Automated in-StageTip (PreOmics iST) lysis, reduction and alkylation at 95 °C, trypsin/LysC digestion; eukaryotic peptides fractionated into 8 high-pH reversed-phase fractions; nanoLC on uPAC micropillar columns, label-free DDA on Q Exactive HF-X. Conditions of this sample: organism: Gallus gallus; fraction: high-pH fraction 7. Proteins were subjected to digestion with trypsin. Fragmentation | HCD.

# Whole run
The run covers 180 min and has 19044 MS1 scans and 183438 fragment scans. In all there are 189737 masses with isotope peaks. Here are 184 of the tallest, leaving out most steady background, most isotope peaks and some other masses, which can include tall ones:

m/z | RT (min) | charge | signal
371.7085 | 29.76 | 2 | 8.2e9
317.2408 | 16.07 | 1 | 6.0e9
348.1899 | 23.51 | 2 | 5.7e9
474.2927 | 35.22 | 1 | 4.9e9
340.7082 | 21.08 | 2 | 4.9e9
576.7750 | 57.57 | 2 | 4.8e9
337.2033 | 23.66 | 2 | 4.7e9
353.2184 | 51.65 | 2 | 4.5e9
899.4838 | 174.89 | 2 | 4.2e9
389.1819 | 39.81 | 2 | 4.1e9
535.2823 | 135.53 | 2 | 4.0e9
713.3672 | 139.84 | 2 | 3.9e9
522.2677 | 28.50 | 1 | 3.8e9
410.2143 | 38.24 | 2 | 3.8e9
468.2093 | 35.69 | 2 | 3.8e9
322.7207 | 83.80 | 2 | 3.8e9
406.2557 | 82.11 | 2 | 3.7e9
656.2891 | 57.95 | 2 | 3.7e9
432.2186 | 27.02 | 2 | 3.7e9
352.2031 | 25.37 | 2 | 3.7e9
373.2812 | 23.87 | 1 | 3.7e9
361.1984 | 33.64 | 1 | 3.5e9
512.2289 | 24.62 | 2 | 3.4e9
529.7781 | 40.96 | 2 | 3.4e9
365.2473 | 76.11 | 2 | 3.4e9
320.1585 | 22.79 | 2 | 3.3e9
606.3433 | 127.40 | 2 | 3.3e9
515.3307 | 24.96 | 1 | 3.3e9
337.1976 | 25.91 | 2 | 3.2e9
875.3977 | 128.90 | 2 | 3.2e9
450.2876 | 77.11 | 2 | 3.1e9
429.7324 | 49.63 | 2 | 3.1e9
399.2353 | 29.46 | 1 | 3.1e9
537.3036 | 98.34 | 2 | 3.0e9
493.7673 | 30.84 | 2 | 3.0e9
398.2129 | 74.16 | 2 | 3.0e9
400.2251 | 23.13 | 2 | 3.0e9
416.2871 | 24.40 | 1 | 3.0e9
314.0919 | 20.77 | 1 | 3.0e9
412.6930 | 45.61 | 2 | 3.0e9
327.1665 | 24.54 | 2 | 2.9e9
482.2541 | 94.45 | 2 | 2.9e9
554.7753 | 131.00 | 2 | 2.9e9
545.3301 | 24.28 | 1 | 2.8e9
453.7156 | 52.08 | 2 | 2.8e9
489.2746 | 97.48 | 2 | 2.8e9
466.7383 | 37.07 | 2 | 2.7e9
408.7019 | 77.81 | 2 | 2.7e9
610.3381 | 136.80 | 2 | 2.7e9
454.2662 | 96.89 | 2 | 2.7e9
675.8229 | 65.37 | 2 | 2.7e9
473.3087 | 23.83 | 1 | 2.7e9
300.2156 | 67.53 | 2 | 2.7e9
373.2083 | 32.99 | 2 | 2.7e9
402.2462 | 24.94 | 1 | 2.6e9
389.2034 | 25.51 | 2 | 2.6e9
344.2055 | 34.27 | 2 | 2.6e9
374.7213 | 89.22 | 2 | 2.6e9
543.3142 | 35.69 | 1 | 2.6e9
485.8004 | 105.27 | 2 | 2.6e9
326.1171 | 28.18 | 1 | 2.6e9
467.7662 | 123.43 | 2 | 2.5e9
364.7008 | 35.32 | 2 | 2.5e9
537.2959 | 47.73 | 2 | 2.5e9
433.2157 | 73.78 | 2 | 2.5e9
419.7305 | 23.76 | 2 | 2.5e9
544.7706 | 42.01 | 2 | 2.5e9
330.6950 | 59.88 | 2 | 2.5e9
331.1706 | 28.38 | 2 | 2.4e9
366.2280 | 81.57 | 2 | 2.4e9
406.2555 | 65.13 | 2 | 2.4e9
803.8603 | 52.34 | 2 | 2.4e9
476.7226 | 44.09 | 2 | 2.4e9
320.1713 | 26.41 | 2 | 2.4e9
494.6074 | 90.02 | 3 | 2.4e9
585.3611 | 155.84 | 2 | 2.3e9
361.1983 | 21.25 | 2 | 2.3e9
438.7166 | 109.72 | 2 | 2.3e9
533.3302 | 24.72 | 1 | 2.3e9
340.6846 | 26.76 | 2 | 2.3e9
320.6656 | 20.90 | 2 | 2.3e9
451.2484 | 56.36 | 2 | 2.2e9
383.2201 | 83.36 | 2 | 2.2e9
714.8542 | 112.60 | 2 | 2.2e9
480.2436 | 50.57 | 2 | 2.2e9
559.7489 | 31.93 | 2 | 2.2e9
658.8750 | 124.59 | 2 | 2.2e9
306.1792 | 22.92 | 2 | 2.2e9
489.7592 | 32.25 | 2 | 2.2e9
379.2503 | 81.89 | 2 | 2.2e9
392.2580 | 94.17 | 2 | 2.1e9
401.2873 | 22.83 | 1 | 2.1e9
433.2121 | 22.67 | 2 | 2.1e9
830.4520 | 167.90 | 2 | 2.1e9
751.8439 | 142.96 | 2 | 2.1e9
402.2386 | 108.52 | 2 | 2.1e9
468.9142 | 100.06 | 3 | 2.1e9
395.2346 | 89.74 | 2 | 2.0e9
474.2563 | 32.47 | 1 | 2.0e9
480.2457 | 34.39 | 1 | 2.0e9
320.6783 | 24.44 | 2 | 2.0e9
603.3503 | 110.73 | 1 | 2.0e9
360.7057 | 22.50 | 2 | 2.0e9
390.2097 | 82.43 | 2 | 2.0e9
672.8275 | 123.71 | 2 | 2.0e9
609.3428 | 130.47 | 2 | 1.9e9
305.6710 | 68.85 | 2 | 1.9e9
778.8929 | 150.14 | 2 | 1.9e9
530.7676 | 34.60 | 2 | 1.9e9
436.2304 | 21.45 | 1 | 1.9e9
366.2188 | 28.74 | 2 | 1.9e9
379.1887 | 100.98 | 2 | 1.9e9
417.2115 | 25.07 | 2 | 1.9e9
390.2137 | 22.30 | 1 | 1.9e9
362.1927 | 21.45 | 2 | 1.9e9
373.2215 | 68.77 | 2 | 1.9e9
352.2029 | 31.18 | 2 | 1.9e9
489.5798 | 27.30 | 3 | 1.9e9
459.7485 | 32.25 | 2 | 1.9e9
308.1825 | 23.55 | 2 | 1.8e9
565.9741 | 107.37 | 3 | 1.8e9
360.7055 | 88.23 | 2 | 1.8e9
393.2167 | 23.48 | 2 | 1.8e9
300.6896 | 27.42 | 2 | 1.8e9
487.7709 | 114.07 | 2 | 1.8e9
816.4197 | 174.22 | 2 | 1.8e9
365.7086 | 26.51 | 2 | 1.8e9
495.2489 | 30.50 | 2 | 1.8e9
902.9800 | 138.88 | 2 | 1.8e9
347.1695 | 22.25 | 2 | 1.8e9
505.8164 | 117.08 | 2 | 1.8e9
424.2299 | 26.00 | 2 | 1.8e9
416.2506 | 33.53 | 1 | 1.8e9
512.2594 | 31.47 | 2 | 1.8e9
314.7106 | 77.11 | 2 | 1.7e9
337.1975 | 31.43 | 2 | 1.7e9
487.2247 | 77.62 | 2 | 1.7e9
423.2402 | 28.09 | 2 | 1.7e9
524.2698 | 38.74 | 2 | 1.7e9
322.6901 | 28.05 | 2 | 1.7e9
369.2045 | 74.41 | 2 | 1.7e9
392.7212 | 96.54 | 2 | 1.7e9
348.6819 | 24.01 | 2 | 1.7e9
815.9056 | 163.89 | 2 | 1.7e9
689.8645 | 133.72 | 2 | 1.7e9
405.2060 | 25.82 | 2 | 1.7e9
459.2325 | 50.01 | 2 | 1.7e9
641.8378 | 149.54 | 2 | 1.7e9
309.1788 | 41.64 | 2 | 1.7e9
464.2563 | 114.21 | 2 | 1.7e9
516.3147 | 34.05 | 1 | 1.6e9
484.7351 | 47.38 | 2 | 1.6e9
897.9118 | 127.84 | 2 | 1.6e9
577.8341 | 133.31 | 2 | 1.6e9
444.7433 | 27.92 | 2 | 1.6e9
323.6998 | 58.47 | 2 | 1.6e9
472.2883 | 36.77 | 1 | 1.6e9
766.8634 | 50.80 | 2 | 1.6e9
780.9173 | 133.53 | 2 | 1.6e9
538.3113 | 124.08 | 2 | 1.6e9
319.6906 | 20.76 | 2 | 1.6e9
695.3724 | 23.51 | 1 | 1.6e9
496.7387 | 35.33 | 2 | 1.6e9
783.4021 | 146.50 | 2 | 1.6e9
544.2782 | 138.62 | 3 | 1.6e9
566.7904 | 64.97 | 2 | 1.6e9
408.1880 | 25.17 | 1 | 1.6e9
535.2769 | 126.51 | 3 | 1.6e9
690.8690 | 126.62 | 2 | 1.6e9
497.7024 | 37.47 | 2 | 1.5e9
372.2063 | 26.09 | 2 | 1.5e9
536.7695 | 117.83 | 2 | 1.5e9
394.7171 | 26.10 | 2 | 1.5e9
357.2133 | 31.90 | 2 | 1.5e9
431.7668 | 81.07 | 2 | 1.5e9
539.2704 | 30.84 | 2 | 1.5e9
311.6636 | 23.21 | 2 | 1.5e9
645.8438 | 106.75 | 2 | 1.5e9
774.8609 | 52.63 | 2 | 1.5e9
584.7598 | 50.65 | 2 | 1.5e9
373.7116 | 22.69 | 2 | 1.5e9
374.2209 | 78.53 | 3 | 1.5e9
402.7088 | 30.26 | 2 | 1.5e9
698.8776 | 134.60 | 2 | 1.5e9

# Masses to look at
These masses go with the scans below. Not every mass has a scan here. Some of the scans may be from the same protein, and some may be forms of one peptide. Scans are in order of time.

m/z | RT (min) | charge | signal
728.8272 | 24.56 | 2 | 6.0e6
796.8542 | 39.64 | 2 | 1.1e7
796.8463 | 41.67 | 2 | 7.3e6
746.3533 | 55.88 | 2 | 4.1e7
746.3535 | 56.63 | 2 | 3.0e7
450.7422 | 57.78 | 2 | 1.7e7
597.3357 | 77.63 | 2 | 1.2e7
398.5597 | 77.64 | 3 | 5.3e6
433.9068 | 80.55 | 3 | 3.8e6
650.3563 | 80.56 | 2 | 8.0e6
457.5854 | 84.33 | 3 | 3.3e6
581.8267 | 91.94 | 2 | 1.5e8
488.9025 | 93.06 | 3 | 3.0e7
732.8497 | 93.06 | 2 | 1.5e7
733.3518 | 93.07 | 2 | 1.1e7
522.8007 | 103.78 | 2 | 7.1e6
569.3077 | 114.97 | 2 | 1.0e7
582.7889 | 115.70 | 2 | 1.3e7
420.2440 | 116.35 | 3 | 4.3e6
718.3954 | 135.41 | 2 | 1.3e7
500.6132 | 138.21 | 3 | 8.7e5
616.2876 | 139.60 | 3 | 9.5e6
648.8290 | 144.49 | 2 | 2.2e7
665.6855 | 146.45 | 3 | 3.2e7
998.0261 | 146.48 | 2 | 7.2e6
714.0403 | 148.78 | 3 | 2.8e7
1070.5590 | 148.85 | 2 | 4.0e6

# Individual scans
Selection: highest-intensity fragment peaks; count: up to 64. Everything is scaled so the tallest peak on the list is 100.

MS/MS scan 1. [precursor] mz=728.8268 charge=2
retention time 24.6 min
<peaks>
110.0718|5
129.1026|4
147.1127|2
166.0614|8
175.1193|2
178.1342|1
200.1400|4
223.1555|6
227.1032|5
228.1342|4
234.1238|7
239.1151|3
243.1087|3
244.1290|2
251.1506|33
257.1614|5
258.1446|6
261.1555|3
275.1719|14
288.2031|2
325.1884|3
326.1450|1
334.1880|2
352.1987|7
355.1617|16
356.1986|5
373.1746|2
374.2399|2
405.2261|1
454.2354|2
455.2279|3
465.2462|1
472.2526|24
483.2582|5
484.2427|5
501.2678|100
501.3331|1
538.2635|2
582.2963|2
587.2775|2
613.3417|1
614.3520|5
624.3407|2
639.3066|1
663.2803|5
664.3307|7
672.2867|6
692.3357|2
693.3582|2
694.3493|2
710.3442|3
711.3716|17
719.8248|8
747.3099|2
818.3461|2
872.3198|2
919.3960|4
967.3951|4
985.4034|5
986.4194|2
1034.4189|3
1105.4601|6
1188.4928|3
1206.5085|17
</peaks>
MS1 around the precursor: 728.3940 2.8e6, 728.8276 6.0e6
Best match: LHTADTAC[Carbamidomethyl]DPNNK, probability 99%
Interpreted peaks: 110.0718 (immonium H); 129.1026 (y1-H2O); 147.1127 (y1); 223.1555 (a2); 244.1290 (y2-NH3); 251.1506 (b2); 261.1555 (y2); 326.1450 (internal PNN); 334.1880 (b3-H2O); 352.1987 (b3); 405.2261 (b4-H2O); 455.2279 (y4-NH3); 472.2526 (y4); 538.2635 (b5); 587.2775 (y5); 639.3066 (b6); 663.2803 (y12-H2O²⁺); 672.2867 (y12²⁺); 692.3357 (b7-H2O); 710.3442 (b7); 719.8248 (precursor-H2O²⁺); 747.3099 (y6); 818.3461 (y7); 919.3960 (y8); 967.3951 (b9-H2O); 985.4034 (b9); 1034.4189 (y9); 1105.4601 (y10); 1188.4928 (y11-H2O); 1206.5085 (y11)

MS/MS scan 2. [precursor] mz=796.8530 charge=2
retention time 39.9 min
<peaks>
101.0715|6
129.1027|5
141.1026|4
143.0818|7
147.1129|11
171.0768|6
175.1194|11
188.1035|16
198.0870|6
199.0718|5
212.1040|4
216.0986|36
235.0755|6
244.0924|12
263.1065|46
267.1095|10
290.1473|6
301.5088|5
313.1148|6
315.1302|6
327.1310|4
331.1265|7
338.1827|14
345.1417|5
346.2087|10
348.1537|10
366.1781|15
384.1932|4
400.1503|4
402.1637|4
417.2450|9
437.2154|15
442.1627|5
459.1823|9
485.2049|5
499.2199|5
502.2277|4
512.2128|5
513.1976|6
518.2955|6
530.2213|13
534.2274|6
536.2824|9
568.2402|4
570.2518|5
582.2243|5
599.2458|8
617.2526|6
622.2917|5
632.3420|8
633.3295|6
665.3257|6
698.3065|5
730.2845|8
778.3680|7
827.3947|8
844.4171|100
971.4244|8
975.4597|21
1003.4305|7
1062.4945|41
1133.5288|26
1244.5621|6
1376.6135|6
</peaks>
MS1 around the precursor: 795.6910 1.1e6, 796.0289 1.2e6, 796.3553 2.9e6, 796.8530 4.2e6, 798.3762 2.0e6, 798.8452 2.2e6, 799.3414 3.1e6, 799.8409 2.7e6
Best match: NTDQASMPDNTAAQK isolated at M+1, probability 90%
Interpreted peaks: 101.0715 (immonium Q); 129.1027 (y1-H2O); 143.0818 (internal AA); 147.1129 (y1); 188.1035 (a2); 198.0870 (b2-H2O); 199.0718 (b2-NH3); 216.0986 (b2); 244.0924 (internal DQ); 313.1148 (b3-H2O); 315.1302 (internal DQA); 327.1310 (internal PDN); 331.1265 (b3); 345.1417 (internal TDQ); 346.2087 (y3); 402.1637 (internal DQAS); 417.2450 (y4); 442.1627 (b4-NH3); 459.1823 (b4); 502.2277 (a5); 512.2128 (b5-H2O); 513.1976 (b5-NH3); 518.2955 (y5); 530.2213 (b5); 570.2518 (internal PDNTAA); 599.2458 (b6-H2O); 617.2526 (b6); 622.2917 (y12-H2O²⁺); 632.3420 (y6); 730.2845 (b7-H2O); 827.3947 (y8-NH3); 844.4171 (y8); 975.4597 (y9); 1062.4945 (y10); 1133.5288 (y11); 1244.5621 (y12-NH3); 1376.6135 (y13)

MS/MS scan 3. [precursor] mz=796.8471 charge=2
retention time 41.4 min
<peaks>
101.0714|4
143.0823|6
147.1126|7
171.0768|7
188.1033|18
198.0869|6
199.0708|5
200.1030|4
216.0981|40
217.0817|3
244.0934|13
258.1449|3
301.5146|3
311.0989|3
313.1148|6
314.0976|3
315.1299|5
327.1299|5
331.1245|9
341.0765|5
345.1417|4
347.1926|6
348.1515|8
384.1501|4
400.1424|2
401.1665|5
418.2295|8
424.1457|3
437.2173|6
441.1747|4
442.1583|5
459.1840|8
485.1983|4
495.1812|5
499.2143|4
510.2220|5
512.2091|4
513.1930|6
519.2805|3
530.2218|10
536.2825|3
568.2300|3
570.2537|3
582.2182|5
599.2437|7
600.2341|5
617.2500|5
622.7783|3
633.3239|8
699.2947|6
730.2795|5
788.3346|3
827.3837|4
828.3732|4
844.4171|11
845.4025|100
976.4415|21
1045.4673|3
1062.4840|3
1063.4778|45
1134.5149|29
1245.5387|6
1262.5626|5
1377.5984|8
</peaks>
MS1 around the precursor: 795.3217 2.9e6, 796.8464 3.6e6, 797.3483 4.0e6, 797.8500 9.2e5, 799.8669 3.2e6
Best match: NTDQASMPDDTAAQK, probability 99%
Interpreted peaks: 101.0714 (immonium Q); 143.0823 (internal AA); 147.1126 (y1); 188.1033 (a2); 198.0869 (b2-H2O); 199.0708 (b2-NH3); 200.1030 (internal QA); 216.0981 (b2); 217.0817 (internal TD); 244.0934 (internal DQ); 258.1449 (y2-NH3); 313.1148 (b3-H2O); 314.0976 (b3-NH3); 315.1299 (internal DQA); 327.1299 (internal TDQ-H2O); 331.1245 (b3); 345.1417 (internal TDQ); 441.1747 (b4-H2O); 442.1583 (b4-NH3); 459.1840 (b4); 512.2091 (b5-H2O); 513.1930 (b5-NH3); 530.2218 (b5); 599.2437 (b6-H2O); 600.2341 (b6-NH3); 617.2500 (b6); 622.7783 (y12-H2O²⁺); 633.3239 (y6); 730.2795 (b7-H2O); 788.3346 (precursor-NH3²⁺); 827.3837 (y8-H2O); 828.3732 (y8-NH3); 845.4025 (y8); 976.4415 (y9); 1045.4673 (y10-H2O); 1063.4778 (y10); 1134.5149 (y11); 1245.5387 (y12-NH3); 1262.5626 (y12); 1377.5984 (y13)

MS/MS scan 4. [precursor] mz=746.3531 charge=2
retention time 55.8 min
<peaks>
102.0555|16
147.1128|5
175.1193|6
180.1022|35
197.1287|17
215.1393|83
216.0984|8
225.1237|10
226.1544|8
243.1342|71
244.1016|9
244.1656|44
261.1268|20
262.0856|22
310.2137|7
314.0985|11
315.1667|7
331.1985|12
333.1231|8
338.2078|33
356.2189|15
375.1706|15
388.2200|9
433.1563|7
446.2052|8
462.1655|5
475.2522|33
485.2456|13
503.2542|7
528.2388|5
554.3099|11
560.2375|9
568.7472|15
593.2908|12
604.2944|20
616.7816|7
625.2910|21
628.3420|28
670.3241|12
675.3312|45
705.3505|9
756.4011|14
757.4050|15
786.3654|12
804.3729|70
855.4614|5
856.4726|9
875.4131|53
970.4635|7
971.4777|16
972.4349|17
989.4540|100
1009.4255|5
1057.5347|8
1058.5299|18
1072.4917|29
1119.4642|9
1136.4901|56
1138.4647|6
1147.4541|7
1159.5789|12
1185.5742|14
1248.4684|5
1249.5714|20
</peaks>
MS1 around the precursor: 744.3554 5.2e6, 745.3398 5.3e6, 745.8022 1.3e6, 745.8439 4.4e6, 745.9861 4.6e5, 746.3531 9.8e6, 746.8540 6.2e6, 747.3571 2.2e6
Best match: EIIM[Oxidation]NAEAESGSPK, probability 99%
Interpreted peaks: 102.0555 (a1); 147.1128 (y1); 215.1393 (a2); 225.1237 (b2-H2O); 226.1544 (y2-H2O); 243.1342 (b2); 244.1656 (y2); 261.1268 (internal IM[Oxidation]); 262.0856 (internal M[Oxidation]N); 331.1985 (y3); 333.1231 (internal M[Oxidation]NA); 338.2078 (b3-H2O); 356.2189 (b3); 375.1706 (internal IM[Oxidation]N); 388.2200 (y4); 446.2052 (internal IM[Oxidation]NA); 462.1655 (internal M[Oxidation]NAE); 475.2522 (y5); 485.2456 (b4-H2O); 503.2542 (b4); 560.2375 (y11-NH3²⁺); 568.7472 (y11²⁺); 593.2908 (y12-CH4SO²⁺); 604.2944 (y6); 616.7816 (y12-NH3²⁺); 625.2910 (y12²⁺); 670.3241 (b6-H2O); 675.3312 (y7); 786.3654 (y8-H2O); 804.3729 (y8); 875.4131 (y9); 972.4349 (y10-NH3); 989.4540 (y10); 1072.4917 (y11-CH4SO); 1119.4642 (y11-NH3); 1136.4901 (y11); 1185.5742 (y12-CH4SO); 1249.5714 (y12)

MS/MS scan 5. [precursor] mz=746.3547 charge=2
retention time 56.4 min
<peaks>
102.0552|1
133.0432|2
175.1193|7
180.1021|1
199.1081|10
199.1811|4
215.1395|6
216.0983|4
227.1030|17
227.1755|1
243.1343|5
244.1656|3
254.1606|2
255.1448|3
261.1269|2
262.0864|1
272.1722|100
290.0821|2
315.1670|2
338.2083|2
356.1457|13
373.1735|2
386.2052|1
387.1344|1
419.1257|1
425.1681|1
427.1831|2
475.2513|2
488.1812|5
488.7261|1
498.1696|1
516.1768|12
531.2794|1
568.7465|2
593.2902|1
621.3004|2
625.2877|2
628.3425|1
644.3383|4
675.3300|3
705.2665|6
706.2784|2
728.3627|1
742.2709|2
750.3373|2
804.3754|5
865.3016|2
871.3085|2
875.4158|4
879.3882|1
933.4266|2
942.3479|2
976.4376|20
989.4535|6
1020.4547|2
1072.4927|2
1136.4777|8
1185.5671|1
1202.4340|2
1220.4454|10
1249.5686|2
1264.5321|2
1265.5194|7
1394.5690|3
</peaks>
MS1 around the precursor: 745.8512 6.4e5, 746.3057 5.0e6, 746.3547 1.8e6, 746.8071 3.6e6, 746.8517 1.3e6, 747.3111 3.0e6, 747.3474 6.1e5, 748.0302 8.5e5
The same precursor as scan 4. Recurring here: scan 4's y7, y8, y9, y10, y11, y11²⁺, y12 and y12²⁺.
Best match: EIIM[Oxidation]NAEAESGSPK, probability 99%
Interpreted peaks: 102.0552 (a1); 215.1395 (a2); 243.1343 (b2); 244.1656 (y2); 338.2083 (b3-H2O); 475.2513 (y5); 568.7465 (y11²⁺); 593.2902 (y12-CH4SO²⁺); 625.2877 (y12²⁺); 675.3300 (y7); 804.3754 (y8); 875.4158 (y9); 989.4535 (y10); 1072.4927 (y11-CH4SO); 1136.4777 (y11); 1185.5671 (y12-CH4SO); 1249.5686 (y12)

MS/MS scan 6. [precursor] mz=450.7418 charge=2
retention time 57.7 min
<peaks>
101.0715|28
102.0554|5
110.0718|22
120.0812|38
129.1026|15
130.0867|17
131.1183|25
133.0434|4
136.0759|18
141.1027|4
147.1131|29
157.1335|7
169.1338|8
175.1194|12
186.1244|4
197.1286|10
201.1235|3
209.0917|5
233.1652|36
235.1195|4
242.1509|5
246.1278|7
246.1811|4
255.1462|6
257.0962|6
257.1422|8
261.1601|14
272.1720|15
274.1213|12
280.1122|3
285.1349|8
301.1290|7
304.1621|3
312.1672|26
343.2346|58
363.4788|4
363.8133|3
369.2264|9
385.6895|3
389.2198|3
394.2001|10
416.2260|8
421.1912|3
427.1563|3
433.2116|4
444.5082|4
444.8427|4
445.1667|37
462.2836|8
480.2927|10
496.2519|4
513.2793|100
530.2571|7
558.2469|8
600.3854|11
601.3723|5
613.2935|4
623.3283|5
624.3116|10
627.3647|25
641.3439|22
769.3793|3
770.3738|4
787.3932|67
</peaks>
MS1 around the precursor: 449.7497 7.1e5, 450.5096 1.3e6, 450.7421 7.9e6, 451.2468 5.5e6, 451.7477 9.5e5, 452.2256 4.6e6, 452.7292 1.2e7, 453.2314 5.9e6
Best match: IC[Carbamidomethyl]FHPVK, probability 90%
Interpreted peaks: 110.0718 (immonium H); 120.0812 (immonium F); 129.1026 (y1-H2O); 130.0867 (y1-NH3); 133.0434 (immonium C(cam)); 147.1131 (y1); 246.1278 (a2); 246.1811 (y2); 274.1213 (b2); 343.2346 (y3); 385.6895 (y6-NH3²⁺); 394.2001 (y6²⁺); 421.1912 (b3); 445.1667 (internal C[Carbamidomethyl]FH); 462.2836 (y4-H2O); 480.2927 (y4); 530.2571 (a4); 558.2469 (b4); 627.3647 (y5); 770.3738 (y6-NH3); 787.3932 (y6)

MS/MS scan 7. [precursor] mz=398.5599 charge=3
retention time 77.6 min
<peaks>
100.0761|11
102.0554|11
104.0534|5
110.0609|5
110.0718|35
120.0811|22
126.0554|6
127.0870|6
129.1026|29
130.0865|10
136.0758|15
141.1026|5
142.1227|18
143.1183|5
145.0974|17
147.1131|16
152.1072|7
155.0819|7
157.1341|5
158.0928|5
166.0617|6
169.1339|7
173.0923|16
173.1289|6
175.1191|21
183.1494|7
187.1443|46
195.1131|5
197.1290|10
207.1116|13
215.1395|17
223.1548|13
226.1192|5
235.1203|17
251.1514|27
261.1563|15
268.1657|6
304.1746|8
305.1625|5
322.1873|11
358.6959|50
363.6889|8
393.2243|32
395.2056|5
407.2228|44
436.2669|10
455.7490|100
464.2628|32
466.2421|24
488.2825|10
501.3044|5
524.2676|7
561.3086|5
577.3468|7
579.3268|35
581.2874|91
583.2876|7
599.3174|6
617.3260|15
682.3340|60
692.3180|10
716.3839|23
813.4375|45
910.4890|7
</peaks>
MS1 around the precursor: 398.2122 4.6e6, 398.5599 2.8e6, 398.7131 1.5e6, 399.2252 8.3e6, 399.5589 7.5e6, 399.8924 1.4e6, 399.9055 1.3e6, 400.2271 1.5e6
Best match: HLAAALENLNK, probability 99%
Interpreted peaks: 102.0554 (immonium E); 110.0718 (immonium H); 129.1026 (y1-H2O); 130.0865 (y1-NH3); 147.1131 (y1); 223.1548 (a2); 251.1514 (b2); 261.1563 (y2); 304.1746 (b3-H2O); 322.1873 (b3); 393.2243 (b4); 436.2669 (a5); 464.2628 (b5); 488.2825 (y4); 577.3468 (b6); 599.3174 (y5-H2O); 617.3260 (y5)

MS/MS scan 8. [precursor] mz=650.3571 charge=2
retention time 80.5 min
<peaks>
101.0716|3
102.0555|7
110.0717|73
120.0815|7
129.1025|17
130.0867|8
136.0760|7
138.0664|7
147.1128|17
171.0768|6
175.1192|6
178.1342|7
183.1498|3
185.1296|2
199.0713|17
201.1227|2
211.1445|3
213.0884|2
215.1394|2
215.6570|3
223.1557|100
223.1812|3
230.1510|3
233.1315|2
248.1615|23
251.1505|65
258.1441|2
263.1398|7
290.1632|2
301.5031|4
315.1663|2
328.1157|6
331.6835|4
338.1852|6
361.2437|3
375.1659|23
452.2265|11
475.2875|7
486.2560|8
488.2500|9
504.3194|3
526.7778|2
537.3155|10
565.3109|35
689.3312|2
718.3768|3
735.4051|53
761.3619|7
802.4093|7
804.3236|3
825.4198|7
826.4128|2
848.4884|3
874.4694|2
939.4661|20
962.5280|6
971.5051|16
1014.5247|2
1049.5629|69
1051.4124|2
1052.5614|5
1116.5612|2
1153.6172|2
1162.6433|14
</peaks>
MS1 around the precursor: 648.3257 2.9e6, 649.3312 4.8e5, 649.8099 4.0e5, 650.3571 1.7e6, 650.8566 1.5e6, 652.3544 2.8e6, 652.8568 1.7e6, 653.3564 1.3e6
Best match: HISNIPYNITK, probability 99%
Interpreted peaks: 110.0717 (immonium H); 129.1025 (y1-H2O); 130.0867 (y1-NH3); 136.0760 (immonium Y); 147.1128 (y1); 183.1498 (internal IP-CO); 201.1227 (internal IS); 211.1445 (internal IP); 215.1394 (internal IT); 223.1557 (a2); 230.1510 (y2-H2O); 248.1615 (y2); 251.1505 (b2); 315.1663 (internal ISN); 331.6835 (b6²⁺); 338.1852 (b3); 361.2437 (y3); 375.1659 (internal PYN); 452.2265 (b4); 475.2875 (y4); 488.2500 (internal NIPY); 526.7778 (b9²⁺); 537.3155 (a5); 565.3109 (b5); 718.3768 (y6-NH3); 735.4051 (y6); 825.4198 (b7); 848.4884 (y7); 939.4661 (b8); 962.5280 (y8); 1049.5629 (y9); 1052.5614 (b9); 1153.6172 (b10); 1162.6433 (y10)

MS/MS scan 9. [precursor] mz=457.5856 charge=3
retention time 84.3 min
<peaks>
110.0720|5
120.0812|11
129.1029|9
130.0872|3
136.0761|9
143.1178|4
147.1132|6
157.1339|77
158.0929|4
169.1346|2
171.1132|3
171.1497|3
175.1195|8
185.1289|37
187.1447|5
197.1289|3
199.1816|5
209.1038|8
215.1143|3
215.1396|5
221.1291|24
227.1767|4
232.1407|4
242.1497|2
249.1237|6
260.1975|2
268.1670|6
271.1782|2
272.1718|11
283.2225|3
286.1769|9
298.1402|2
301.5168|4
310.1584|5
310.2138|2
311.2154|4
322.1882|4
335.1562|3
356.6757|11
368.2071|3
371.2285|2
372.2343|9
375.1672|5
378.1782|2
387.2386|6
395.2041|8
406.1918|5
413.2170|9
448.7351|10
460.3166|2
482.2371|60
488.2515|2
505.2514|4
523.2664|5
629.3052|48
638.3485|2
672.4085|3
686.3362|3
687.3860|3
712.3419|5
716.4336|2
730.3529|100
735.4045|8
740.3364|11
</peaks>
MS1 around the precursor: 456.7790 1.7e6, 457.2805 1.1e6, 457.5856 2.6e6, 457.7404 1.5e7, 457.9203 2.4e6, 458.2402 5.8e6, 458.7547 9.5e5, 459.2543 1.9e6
Compared with scan 8, this peptide measures about 71.04 Da heavier. Shared peaks include scan 8's y1 and y6. Shifted by that mass: scan 8's b2 to 322.1882 (b3 here), b4 to 523.2664 (b5 here).
Best match: AHISNIPYNITK, probability 80%
Interpreted peaks: 110.0720 (immonium H); 129.1029 (y1-H2O); 130.0872 (y1-NH3); 136.0761 (immonium Y); 147.1132 (y1); 209.1038 (b2); 322.1882 (b3); 368.2071 (y6²⁺); 448.7351 (b8²⁺); 505.2514 (b5-H2O); 523.2664 (b5); 638.3485 (y5); 735.4045 (y6)

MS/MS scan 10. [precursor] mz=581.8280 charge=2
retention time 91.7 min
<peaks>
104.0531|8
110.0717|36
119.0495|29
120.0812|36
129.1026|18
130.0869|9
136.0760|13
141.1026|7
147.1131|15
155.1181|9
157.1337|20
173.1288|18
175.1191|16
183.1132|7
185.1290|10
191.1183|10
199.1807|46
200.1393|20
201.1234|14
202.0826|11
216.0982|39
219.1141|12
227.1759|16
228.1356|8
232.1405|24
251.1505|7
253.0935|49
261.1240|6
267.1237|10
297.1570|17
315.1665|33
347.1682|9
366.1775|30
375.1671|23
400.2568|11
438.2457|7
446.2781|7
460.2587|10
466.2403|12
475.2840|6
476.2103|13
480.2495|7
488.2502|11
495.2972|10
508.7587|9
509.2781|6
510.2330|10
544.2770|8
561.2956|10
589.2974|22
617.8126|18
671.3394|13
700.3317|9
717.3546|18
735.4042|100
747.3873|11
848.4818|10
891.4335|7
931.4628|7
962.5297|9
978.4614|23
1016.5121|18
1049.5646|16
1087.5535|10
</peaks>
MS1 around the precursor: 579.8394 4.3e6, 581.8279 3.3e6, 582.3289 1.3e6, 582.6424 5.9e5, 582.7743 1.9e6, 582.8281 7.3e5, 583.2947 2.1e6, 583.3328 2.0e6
Against scan 8, this peptide measures about 137.06 Da lighter. The peaks in common include that scan's y1, y4, y6, y7, y8 and y9. Shifted by that mass: that scan's b3 to 201.1234 (b2 here), b4 to 315.1665 (b3 here).
Best match: ISNIPYNITK, probability 99%
Interpreted peaks: 129.1026 (y1-H2O); 130.0869 (y1-NH3); 136.0760 (immonium Y); 147.1131 (y1); 173.1288 (a2); 183.1132 (b2-H2O); 201.1234 (b2); 297.1570 (b3-H2O); 315.1665 (b3); 375.1671 (internal PYN); 475.2840 (y4); 488.2502 (internal NIPY); 589.2974 (internal PYNIT); 671.3394 (b6-NH3); 735.4042 (y6); 848.4818 (y7); 962.5297 (y8); 1049.5646 (y9)

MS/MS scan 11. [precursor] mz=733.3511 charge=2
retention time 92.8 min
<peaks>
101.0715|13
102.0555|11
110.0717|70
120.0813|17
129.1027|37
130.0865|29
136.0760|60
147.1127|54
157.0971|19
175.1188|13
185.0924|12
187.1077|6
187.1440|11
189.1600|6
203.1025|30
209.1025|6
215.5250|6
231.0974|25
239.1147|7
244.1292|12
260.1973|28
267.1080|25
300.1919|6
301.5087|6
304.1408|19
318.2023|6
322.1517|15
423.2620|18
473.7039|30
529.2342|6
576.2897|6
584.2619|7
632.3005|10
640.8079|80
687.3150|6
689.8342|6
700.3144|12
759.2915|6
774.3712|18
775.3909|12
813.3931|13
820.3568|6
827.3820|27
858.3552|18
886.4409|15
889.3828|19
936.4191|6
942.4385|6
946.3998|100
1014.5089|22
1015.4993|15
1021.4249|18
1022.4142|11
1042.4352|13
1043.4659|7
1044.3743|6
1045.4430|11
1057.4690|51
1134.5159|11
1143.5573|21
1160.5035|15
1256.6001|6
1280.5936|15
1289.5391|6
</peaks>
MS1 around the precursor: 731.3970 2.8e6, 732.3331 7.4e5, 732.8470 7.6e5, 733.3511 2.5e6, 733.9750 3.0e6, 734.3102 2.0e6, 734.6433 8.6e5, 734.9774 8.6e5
Best match: SPHEQGFC[Carbamidomethyl]VYLK isolated at M+1, probability 99%
Interpreted peaks: 101.0715 (immonium Q); 102.0555 (immonium E); 110.0717 (immonium H); 120.0813 (immonium F); 129.1027 (y1-H2O); 130.0865 (y1-NH3); 136.0760 (immonium Y); 147.1127 (y1); 157.0971 (a2); 185.0924 (b2); 239.1147 (internal HE-CO); 260.1973 (y2); 267.1080 (internal HE); 304.1408 (b3-H2O); 322.1517 (b3); 423.2620 (y3); 632.3005 (y10-NH3²⁺); 640.8079 (y10²⁺); 886.4409 (y7); 1014.5089 (y8); 1042.4352 (b9); 1143.5573 (y9); 1280.5936 (y10)

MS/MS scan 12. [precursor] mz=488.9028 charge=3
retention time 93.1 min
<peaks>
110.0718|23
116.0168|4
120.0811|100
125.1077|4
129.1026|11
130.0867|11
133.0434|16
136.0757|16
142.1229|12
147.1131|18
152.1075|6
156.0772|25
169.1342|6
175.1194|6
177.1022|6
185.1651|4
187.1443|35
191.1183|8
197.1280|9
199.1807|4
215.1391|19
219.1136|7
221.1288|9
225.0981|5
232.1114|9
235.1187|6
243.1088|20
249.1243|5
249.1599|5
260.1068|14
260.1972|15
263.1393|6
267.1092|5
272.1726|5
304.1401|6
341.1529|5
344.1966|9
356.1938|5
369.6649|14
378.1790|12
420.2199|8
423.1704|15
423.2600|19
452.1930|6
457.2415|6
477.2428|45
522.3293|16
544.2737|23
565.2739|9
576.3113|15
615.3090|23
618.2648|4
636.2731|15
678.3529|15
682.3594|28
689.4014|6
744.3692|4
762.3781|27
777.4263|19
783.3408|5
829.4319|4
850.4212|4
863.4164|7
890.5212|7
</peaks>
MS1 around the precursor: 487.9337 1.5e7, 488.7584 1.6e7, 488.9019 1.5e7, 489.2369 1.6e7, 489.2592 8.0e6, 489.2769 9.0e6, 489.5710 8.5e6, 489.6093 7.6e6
Best match: SPHEQGFC[Carbamidomethyl]VYLK, probability 99%
Interpreted peaks: 110.0718 (immonium H); 120.0811 (immonium F); 129.1026 (y1-H2O); 130.0867 (y1-NH3); 133.0434 (immonium C(cam)); 136.0757 (immonium Y); 147.1131 (y1); 260.1972 (y2); 304.1401 (b3-H2O); 423.1704 (internal C[Carbamidomethyl]VY); 423.2600 (y3); 522.3293 (y4); 618.2648 (b6-H2O); 636.2731 (b6); 682.3594 (y5); 783.3408 (b7); 829.4319 (y6)

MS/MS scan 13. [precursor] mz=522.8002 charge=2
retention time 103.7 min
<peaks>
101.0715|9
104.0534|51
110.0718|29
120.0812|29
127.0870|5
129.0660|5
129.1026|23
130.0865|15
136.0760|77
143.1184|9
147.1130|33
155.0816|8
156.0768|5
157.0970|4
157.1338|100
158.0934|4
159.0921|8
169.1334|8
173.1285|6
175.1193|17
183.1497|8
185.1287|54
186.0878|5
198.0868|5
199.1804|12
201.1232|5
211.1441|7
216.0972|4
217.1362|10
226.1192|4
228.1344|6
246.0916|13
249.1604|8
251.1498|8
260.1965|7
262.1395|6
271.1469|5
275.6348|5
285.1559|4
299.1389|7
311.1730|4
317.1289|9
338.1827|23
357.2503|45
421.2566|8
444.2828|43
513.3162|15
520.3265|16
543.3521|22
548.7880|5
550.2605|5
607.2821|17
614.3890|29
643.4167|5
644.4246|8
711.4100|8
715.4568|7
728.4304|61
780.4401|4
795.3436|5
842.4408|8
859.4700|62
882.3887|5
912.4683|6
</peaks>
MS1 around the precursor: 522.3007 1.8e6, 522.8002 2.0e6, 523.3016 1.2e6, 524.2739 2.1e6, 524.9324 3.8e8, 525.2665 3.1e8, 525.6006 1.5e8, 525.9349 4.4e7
Best match: ALMNAVSPLK isolated at M+1, probability 99%
Interpreted peaks: 104.0534 (immonium M); 129.1026 (y1-H2O); 130.0865 (y1-NH3); 147.1130 (y1); 157.1338 (a2); 158.0934 (internal NA-CO); 183.1497 (internal PL-CO); 185.1287 (b2); 186.0878 (internal NA); 211.1441 (internal PL); 246.0916 (internal MN); 260.1965 (y2); 285.1559 (internal NAV); 317.1289 (internal MNA); 357.2503 (y3); 444.2828 (y4); 543.3521 (y5); 614.3890 (y6); 711.4100 (y7-NH3); 728.4304 (y7); 842.4408 (y8-NH3); 859.4700 (y8)

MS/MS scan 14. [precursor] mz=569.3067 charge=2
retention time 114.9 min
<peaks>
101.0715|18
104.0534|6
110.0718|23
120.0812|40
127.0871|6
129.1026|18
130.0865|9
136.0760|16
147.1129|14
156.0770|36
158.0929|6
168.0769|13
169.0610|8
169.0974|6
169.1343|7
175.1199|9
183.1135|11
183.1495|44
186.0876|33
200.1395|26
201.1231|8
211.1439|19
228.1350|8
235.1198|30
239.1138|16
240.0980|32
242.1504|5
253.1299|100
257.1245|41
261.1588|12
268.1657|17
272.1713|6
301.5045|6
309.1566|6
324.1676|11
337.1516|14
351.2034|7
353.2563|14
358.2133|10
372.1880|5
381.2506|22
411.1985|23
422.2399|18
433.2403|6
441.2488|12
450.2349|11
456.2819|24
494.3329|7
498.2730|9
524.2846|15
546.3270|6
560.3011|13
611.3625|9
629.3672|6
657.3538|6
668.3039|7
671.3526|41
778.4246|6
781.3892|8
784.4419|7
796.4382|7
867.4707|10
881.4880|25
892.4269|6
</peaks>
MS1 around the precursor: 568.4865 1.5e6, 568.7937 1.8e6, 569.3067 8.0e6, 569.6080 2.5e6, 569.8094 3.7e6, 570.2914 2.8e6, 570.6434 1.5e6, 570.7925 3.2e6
Best match: QGAPIFLSAPH, probability 99%
Interpreted peaks: 101.0715 (a1); 110.0718 (immonium H); 120.0812 (immonium F); 156.0770 (y1); 158.0929 (a2); 168.0769 (b2-H2O); 169.0610 (b2-NH3); 169.0974 (internal AP); 183.1135 (internal LS-H2O); 183.1495 (internal PI-CO); 186.0876 (b2); 201.1231 (internal LS); 211.1439 (internal PI); 235.1198 (y2-H2O); 239.1138 (b3-H2O); 240.0980 (b3-NH3); 253.1299 (y2); 257.1245 (b3); 261.1588 (internal IF); 324.1676 (y3); 337.1516 (b4-NH3); 358.2133 (internal PIF); 411.1985 (y4); 441.2488 (y8²⁺); 450.2349 (b5-NH3); 524.2846 (y5); 560.3011 (precursor-H2O²⁺); 629.3672 (internal PIFLSA); 671.3526 (y6); 784.4419 (y7); 796.4382 (b8-H2O); 867.4707 (b9-H2O); 881.4880 (y8)

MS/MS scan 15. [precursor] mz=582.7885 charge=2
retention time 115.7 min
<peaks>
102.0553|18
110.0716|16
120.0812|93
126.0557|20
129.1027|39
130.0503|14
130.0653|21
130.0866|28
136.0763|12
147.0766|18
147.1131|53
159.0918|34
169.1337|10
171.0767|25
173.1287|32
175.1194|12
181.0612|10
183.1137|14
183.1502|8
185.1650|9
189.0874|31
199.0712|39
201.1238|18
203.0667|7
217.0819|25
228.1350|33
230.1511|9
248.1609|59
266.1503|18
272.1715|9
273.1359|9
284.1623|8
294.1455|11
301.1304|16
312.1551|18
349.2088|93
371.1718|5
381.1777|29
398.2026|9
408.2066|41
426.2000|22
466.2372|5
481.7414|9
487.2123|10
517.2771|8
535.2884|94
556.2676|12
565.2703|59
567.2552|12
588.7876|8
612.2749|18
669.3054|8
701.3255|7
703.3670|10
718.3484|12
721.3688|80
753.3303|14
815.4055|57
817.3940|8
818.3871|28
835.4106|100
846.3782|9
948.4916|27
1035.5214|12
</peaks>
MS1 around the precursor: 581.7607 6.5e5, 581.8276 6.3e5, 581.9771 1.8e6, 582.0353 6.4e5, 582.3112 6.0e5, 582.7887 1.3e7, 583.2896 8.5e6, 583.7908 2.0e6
Best match: ESLNWWTTK, probability 99%
Interpreted peaks: 102.0553 (a1); 129.1027 (y1-H2O); 130.0866 (y1-NH3); 147.1131 (y1); 159.0918 (immonium W); 173.1287 (internal SL-CO); 183.1137 (internal SL-H2O); 189.0874 (a2); 199.0712 (b2-H2O); 201.1238 (internal SL); 217.0819 (b2); 228.1350 (internal LN); 230.1511 (y2-H2O); 248.1609 (y2); 273.1359 (internal NW-CO); 301.1304 (internal NW); 312.1551 (b3-H2O); 349.2088 (y3); 426.2000 (b4-H2O); 466.2372 (y7-NH3²⁺); 487.2123 (internal NWW); 517.2771 (y4-H2O); 535.2884 (y4); 612.2749 (b5-H2O); 721.3688 (y5); 817.3940 (y6-H2O); 818.3871 (y6-NH3); 835.4106 (y6); 948.4916 (y7); 1035.5214 (y8)

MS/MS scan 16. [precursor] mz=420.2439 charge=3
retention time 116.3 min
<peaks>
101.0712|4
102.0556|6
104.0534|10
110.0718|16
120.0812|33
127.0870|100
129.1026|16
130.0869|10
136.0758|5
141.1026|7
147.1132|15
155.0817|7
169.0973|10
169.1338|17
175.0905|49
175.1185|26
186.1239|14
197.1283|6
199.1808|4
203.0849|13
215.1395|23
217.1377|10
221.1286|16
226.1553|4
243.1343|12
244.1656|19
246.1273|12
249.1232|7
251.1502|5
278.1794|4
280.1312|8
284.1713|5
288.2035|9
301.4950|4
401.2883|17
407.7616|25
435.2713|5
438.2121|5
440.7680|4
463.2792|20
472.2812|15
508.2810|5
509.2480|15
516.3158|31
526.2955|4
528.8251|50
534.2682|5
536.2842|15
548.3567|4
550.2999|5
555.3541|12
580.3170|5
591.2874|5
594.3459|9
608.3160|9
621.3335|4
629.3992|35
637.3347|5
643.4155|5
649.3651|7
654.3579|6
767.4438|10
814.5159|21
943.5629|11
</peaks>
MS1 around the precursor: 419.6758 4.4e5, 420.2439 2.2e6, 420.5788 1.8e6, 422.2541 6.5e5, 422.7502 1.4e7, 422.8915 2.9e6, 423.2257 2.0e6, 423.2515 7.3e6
Best match: AMLEK[Carbamidomethyl]IDLIR, probability 90%
Interpreted peaks: 102.0556 (immonium E); 104.0534 (immonium M); 175.0905 (a2); 175.1185 (y1); 203.0849 (b2); 288.2035 (y2); 401.2883 (y3); 407.7616 (y6²⁺); 463.2792 (y7-H2O²⁺); 472.2812 (y7²⁺); 516.3158 (y4); 528.8251 (y8²⁺); 594.3459 (y9²⁺); 629.3992 (y5); 814.5159 (y6); 943.5629 (y7)

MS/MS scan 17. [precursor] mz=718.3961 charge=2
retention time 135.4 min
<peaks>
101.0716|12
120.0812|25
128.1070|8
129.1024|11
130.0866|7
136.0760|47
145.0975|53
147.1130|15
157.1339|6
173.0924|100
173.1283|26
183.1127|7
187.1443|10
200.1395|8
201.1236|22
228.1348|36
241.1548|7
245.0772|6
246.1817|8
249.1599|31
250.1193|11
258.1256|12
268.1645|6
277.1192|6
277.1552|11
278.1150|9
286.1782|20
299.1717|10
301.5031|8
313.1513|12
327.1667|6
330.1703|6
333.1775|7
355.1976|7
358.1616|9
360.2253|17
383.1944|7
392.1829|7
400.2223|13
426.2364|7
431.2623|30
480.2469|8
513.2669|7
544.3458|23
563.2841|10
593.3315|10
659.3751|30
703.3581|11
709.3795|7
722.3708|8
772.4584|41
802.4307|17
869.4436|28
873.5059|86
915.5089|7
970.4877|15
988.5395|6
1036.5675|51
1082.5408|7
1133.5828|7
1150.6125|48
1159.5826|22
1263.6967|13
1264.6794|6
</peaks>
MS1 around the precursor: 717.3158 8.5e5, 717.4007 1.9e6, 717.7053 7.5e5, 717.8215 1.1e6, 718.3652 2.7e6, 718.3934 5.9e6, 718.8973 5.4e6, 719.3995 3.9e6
Best match: TALNYTLDIANVK, probability 99%
Interpreted peaks: 129.1024 (y1-H2O); 130.0866 (y1-NH3); 136.0760 (immonium Y); 145.0975 (a2); 147.1130 (y1); 173.0924 (b2); 200.1395 (internal LN-CO); 228.1348 (internal LN); 246.1817 (y2); 250.1193 (internal NY-CO); 268.1645 (b3-H2O); 278.1150 (internal NY); 286.1782 (b3); 299.1717 (internal ALN); 360.2253 (y3); 383.1944 (b4-NH3); 400.2223 (b4); 431.2623 (y4); 544.3458 (y5); 563.2841 (b5); 659.3751 (y6); 772.4584 (y7); 873.5059 (y8); 1036.5675 (y9); 1133.5828 (y10-NH3); 1150.6125 (y10); 1263.6967 (y11)

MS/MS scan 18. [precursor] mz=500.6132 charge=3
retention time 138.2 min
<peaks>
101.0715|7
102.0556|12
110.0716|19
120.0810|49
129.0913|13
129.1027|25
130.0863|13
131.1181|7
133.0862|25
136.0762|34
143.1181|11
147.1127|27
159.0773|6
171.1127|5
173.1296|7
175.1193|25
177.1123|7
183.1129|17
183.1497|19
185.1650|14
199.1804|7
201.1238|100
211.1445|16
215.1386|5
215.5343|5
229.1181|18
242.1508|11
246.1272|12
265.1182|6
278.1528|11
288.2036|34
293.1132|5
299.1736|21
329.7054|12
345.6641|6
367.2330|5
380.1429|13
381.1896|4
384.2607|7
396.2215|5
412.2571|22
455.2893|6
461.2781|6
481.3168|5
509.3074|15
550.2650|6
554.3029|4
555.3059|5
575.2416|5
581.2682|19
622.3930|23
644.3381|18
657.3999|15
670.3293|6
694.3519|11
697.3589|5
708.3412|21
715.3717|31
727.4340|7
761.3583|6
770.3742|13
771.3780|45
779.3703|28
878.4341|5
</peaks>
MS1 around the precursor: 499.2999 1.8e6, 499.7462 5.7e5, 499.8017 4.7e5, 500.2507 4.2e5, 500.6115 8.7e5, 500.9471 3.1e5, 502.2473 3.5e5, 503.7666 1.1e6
Best match: LQGLPIVAGTM[Oxidation]DIR, probability 99%
Interpreted peaks: 101.0715 (immonium Q); 175.1193 (y1); 242.1508 (b2); 288.2036 (y2); 299.1736 (b3); 345.6641 (y6-H2O²⁺); 381.1896 (y7-H2O²⁺); 384.2607 (a4); 412.2571 (b4); 481.3168 (a5); 509.3074 (b5); 550.2650 (y4); 622.3930 (b6); 644.3381 (y6-CH4SO); 708.3412 (y6); 715.3717 (y7-CH4SO); 761.3583 (y7-H2O); 779.3703 (y7); 878.4341 (y8)

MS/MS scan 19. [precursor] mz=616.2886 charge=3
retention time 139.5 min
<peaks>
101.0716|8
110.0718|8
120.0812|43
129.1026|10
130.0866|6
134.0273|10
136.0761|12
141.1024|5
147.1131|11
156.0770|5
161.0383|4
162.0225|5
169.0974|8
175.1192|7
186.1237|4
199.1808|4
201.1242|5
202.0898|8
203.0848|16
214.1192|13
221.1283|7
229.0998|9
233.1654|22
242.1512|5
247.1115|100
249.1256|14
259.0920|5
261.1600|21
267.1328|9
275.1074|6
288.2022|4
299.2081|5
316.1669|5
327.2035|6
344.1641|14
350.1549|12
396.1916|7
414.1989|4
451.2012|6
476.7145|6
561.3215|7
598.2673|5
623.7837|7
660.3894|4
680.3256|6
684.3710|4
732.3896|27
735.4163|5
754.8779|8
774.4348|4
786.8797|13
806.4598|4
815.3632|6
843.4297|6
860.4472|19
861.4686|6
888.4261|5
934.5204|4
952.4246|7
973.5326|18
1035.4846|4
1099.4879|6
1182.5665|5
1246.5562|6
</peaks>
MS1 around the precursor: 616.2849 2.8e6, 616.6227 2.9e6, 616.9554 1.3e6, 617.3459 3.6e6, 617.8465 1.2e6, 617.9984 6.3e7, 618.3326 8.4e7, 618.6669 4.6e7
Best match: none found

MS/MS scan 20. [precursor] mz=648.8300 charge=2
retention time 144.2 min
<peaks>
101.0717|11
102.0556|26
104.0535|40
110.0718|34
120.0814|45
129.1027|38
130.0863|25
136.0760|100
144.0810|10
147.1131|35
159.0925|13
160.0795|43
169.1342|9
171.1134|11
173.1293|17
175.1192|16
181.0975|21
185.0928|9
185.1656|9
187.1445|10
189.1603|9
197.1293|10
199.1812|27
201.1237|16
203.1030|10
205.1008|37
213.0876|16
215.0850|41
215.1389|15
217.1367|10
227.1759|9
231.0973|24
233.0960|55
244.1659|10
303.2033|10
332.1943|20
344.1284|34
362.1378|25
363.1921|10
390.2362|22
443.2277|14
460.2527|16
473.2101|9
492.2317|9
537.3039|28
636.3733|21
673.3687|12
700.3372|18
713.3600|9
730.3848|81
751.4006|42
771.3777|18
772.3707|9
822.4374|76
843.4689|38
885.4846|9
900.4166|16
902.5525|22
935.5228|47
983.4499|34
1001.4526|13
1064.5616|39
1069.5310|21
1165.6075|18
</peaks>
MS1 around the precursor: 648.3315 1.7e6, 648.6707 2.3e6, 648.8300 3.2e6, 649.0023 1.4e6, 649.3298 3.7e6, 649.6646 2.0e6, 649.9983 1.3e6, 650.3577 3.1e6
Best match: MTELADVFSGVK, probability 99%
Interpreted peaks: 102.0556 (immonium E); 104.0535 (immonium M); 120.0814 (immonium F); 129.1027 (y1-H2O); 130.0863 (y1-NH3); 147.1131 (y1); 203.1030 (internal TE-CO); 205.1008 (a2); 213.0876 (internal TE-H2O); 215.0850 (b2-H2O); 231.0973 (internal TE); 233.0960 (b2); 303.2033 (y3); 344.1284 (b3-H2O); 362.1378 (b3); 390.2362 (y4); 537.3039 (y5); 636.3733 (y6); 751.4006 (y7); 822.4374 (y8); 935.5228 (y9); 1064.5616 (y10); 1165.6075 (y11)

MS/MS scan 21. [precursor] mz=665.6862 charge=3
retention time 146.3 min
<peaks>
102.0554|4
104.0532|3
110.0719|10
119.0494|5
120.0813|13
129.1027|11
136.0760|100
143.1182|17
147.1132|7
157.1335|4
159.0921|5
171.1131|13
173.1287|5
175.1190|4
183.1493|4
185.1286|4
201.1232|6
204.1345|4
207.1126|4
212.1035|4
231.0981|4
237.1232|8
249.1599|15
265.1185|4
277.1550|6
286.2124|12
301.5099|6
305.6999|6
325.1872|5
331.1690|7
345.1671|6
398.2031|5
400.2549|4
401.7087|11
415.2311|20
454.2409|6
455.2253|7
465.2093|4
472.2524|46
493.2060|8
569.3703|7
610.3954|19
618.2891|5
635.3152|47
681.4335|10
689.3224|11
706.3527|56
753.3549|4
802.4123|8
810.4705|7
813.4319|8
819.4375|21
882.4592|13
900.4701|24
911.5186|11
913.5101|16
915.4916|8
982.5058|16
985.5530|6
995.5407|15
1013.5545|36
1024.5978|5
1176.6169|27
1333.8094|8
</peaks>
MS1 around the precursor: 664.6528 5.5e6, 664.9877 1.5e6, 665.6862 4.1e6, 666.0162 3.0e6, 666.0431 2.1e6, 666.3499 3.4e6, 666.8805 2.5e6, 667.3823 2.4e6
Best match: KLDIVEDSIYIAYGPNGK, probability 99%
Interpreted peaks: 102.0554 (immonium E); 129.1027 (y1-H2O); 136.0760 (immonium Y); 147.1132 (y1); 157.1335 (internal IA-CO); 173.1287 (internal SI-CO); 185.1286 (internal IA); 201.1232 (internal SI); 204.1345 (y2); 212.1035 (internal PN); 249.1599 (internal IY-CO); 277.1550 (internal IY); 345.1671 (y7-NH3²⁺); 398.2031 (y4-NH3); 401.7087 (y8-NH3²⁺); 415.2311 (y4); 455.2253 (y5-NH3); 472.2524 (y5); 569.3703 (b5); 618.2891 (y6-NH3); 635.3152 (y6); 689.3224 (y7-NH3); 706.3527 (y7); 802.4123 (y8-NH3); 813.4319 (b7); 819.4375 (y8); 882.4592 (b8-H2O); 900.4701 (b8); 982.5058 (y9); 985.5530 (a9); 995.5407 (b9-H2O); 1013.5545 (b9); 1176.6169 (b10)

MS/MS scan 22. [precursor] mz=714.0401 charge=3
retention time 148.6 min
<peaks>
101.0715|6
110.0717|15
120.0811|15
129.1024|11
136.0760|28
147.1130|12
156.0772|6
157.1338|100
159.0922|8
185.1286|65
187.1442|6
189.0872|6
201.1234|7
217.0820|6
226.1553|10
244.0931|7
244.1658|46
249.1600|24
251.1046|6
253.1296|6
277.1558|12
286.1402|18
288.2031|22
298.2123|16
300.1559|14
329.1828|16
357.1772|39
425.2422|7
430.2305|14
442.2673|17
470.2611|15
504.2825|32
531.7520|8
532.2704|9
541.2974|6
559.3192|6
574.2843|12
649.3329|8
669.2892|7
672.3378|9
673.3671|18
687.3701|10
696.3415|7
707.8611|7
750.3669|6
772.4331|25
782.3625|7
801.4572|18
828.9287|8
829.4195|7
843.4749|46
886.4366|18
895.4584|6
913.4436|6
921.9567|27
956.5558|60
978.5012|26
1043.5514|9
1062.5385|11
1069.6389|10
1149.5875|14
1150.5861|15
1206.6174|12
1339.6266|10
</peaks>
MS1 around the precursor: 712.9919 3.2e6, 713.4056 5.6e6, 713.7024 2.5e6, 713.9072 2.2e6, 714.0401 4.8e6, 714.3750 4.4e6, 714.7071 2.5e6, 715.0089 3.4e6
Best match: AILADIEAHYQNPSLPYPK, probability 99%
Interpreted peaks: 101.0715 (immonium Q); 110.0717 (immonium H); 129.1024 (y1-H2O); 136.0760 (immonium Y); 147.1130 (y1); 157.1338 (a2); 185.1286 (b2); 201.1234 (internal SL); 226.1553 (y2-H2O); 244.1658 (y2); 298.2123 (b3); 300.1559 (internal LAD); 504.2825 (y4); 672.3378 (y11²⁺); 687.3701 (y6-NH3); 707.8611 (y12²⁺); 801.4572 (y7); 828.9287 (y14²⁺); 886.4366 (y15²⁺); 913.4436 (y16-NH3²⁺); 921.9567 (y16²⁺); 978.5012 (y17²⁺); 1043.5514 (y9); 1206.6174 (y10)

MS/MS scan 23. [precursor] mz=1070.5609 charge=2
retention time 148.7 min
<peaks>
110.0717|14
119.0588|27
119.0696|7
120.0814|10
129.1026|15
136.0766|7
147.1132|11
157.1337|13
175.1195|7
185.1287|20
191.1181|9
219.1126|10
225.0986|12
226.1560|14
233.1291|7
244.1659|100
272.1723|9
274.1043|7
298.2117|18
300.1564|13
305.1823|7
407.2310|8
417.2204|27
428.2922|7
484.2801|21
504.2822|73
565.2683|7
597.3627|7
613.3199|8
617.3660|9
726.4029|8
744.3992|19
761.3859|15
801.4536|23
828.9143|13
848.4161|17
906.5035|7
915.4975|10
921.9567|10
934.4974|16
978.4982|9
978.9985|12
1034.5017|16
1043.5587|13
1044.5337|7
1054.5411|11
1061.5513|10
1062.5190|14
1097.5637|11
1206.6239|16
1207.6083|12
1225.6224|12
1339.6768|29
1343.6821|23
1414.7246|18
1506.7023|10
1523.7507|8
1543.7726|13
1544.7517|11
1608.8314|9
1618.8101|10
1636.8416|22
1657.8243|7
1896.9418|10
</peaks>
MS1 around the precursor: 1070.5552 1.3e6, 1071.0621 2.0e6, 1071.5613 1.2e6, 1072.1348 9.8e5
The same neutral mass as scan 22, at another charge and at about the same time. Shared peaks include scan 22's y2, y4, y7, y9, y10, y14²⁺, y16²⁺ and y17²⁺.
Best match: AILADIEAHYQNPSLPYPK, probability 99%
Interpreted peaks: 110.0717 (immonium H); 129.1026 (y1-H2O); 136.0766 (immonium Y); 147.1132 (y1); 157.1337 (a2); 185.1287 (b2); 226.1560 (y2-H2O); 244.1659 (y2); 298.2117 (b3); 300.1564 (internal LAD); 407.2310 (y3); 484.2801 (b5); 504.2822 (y4); 597.3627 (b6); 613.3199 (b11²⁺); 617.3660 (y5); 726.4029 (b7); 801.4536 (y7); 828.9143 (y14²⁺); 906.5035 (a9); 915.4975 (y8); 921.9567 (y16²⁺); 934.4974 (b9); 978.4982 (y17²⁺); 978.9985 (y17²⁺ M+1); 1043.5587 (y9); 1061.5513 (precursor-H2O²⁺); 1097.5637 (b10); 1206.6239 (y10); 1207.6083 (b11-H2O); 1225.6224 (b11); 1339.6768 (b12); 1343.6821 (y11); 1414.7246 (y12); 1506.7023 (b14-NH3); 1523.7507 (b14); 1543.7726 (y13); 1608.8314 (a15); 1618.8101 (b15-H2O); 1636.8416 (b15); 1896.9418 (b17)

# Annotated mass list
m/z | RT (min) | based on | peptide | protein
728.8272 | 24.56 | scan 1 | LHTADTAC[Carbamidomethyl]DPNNK | WASHC5
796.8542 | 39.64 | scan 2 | NTDQASMPDNTAAQK isolated at M+1 | MYH9 (or a close relative)
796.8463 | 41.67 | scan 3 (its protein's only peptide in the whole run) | NTDQASMPDDTAAQK | myh14 (rests on one peptide)
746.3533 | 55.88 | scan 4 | EIIM[Oxidation]NAEAESGSPK | SWAN ribonucleoprotein (Q6XD56)
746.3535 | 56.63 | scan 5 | EIIM[Oxidation]NAEAESGSPK | SWAN ribonucleoprotein (Q6XD56)
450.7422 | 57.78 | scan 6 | IC[Carbamidomethyl]FHPVK | -
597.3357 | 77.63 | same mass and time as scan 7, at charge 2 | HLAAALENLNK | WASHC5
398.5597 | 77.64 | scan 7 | HLAAALENLNK | WASHC5
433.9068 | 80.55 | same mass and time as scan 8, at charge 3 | HISNIPYNITK | SWAN ribonucleoprotein (Q6XD56)
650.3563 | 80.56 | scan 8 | HISNIPYNITK | SWAN ribonucleoprotein (Q6XD56)
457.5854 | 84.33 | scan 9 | AHISNIPYNITK (uncertain) | SWAN ribonucleoprotein (Q6XD56), if the peptide is right
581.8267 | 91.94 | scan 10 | ISNIPYNITK | SWAN ribonucleoprotein (Q6XD56)
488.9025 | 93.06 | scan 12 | SPHEQGFC[Carbamidomethyl]VYLK | SWAN ribonucleoprotein (Q6XD56)
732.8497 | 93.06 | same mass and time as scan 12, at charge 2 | SPHEQGFC[Carbamidomethyl]VYLK | SWAN ribonucleoprotein (Q6XD56)
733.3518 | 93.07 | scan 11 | SPHEQGFC[Carbamidomethyl]VYLK isolated at M+1 | SWAN ribonucleoprotein (Q6XD56)
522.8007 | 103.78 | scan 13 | ALMNAVSPLK isolated at M+1 | WASHC5
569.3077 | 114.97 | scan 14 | QGAPIFLSAPH | SCARB2
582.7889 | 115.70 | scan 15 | ESLNWWTTK | SCARB2
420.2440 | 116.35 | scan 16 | AMLEK[Carbamidomethyl]IDLIR | SWAN ribonucleoprotein (Q6XD56)
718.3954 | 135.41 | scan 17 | TALNYTLDIANVK | WASHC5
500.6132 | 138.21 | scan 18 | LQGLPIVAGTM[Oxidation]DIR | SWAN ribonucleoprotein (Q6XD56)
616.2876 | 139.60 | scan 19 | unlabelled | -
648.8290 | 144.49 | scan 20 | MTELADVFSGVK | WASHC5
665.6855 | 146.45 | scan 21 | KLDIVEDSIYIAYGPNGK | SWAN ribonucleoprotein (Q6XD56)
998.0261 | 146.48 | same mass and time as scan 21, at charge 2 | KLDIVEDSIYIAYGPNGK | SWAN ribonucleoprotein (Q6XD56)
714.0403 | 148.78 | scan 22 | AILADIEAHYQNPSLPYPK | WASHC5
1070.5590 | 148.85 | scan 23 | AILADIEAHYQNPSLPYPK | WASHC5

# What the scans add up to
- Scans 1, 7, 13, 17, 20, 22 and 23: 6 peptides of WASH complex subunit 5 (WASHC5, A0A8V0XZF8). These scans cover residues 312-324, 378-390, 450-461, 911-920 and 975-1004 of its 1159 residues.
- Scans 4, 5, 8, 10, 11, 12, 16, 18 and 21: 7 peptides of SWAN ribonucleoprotein (Q6XD56). These scans cover residues 7-20, 425-436, 453-470, 510-519, 531-544 and 548-558 of its 887 residues. Scan 9 may belong here too.
- Scans 14 and 15: 2 peptides of Scavenger receptor class B member 2 (SCARB2, E1BRR6). These scans cover residues 235-243 and 334-344 of its 481 residues.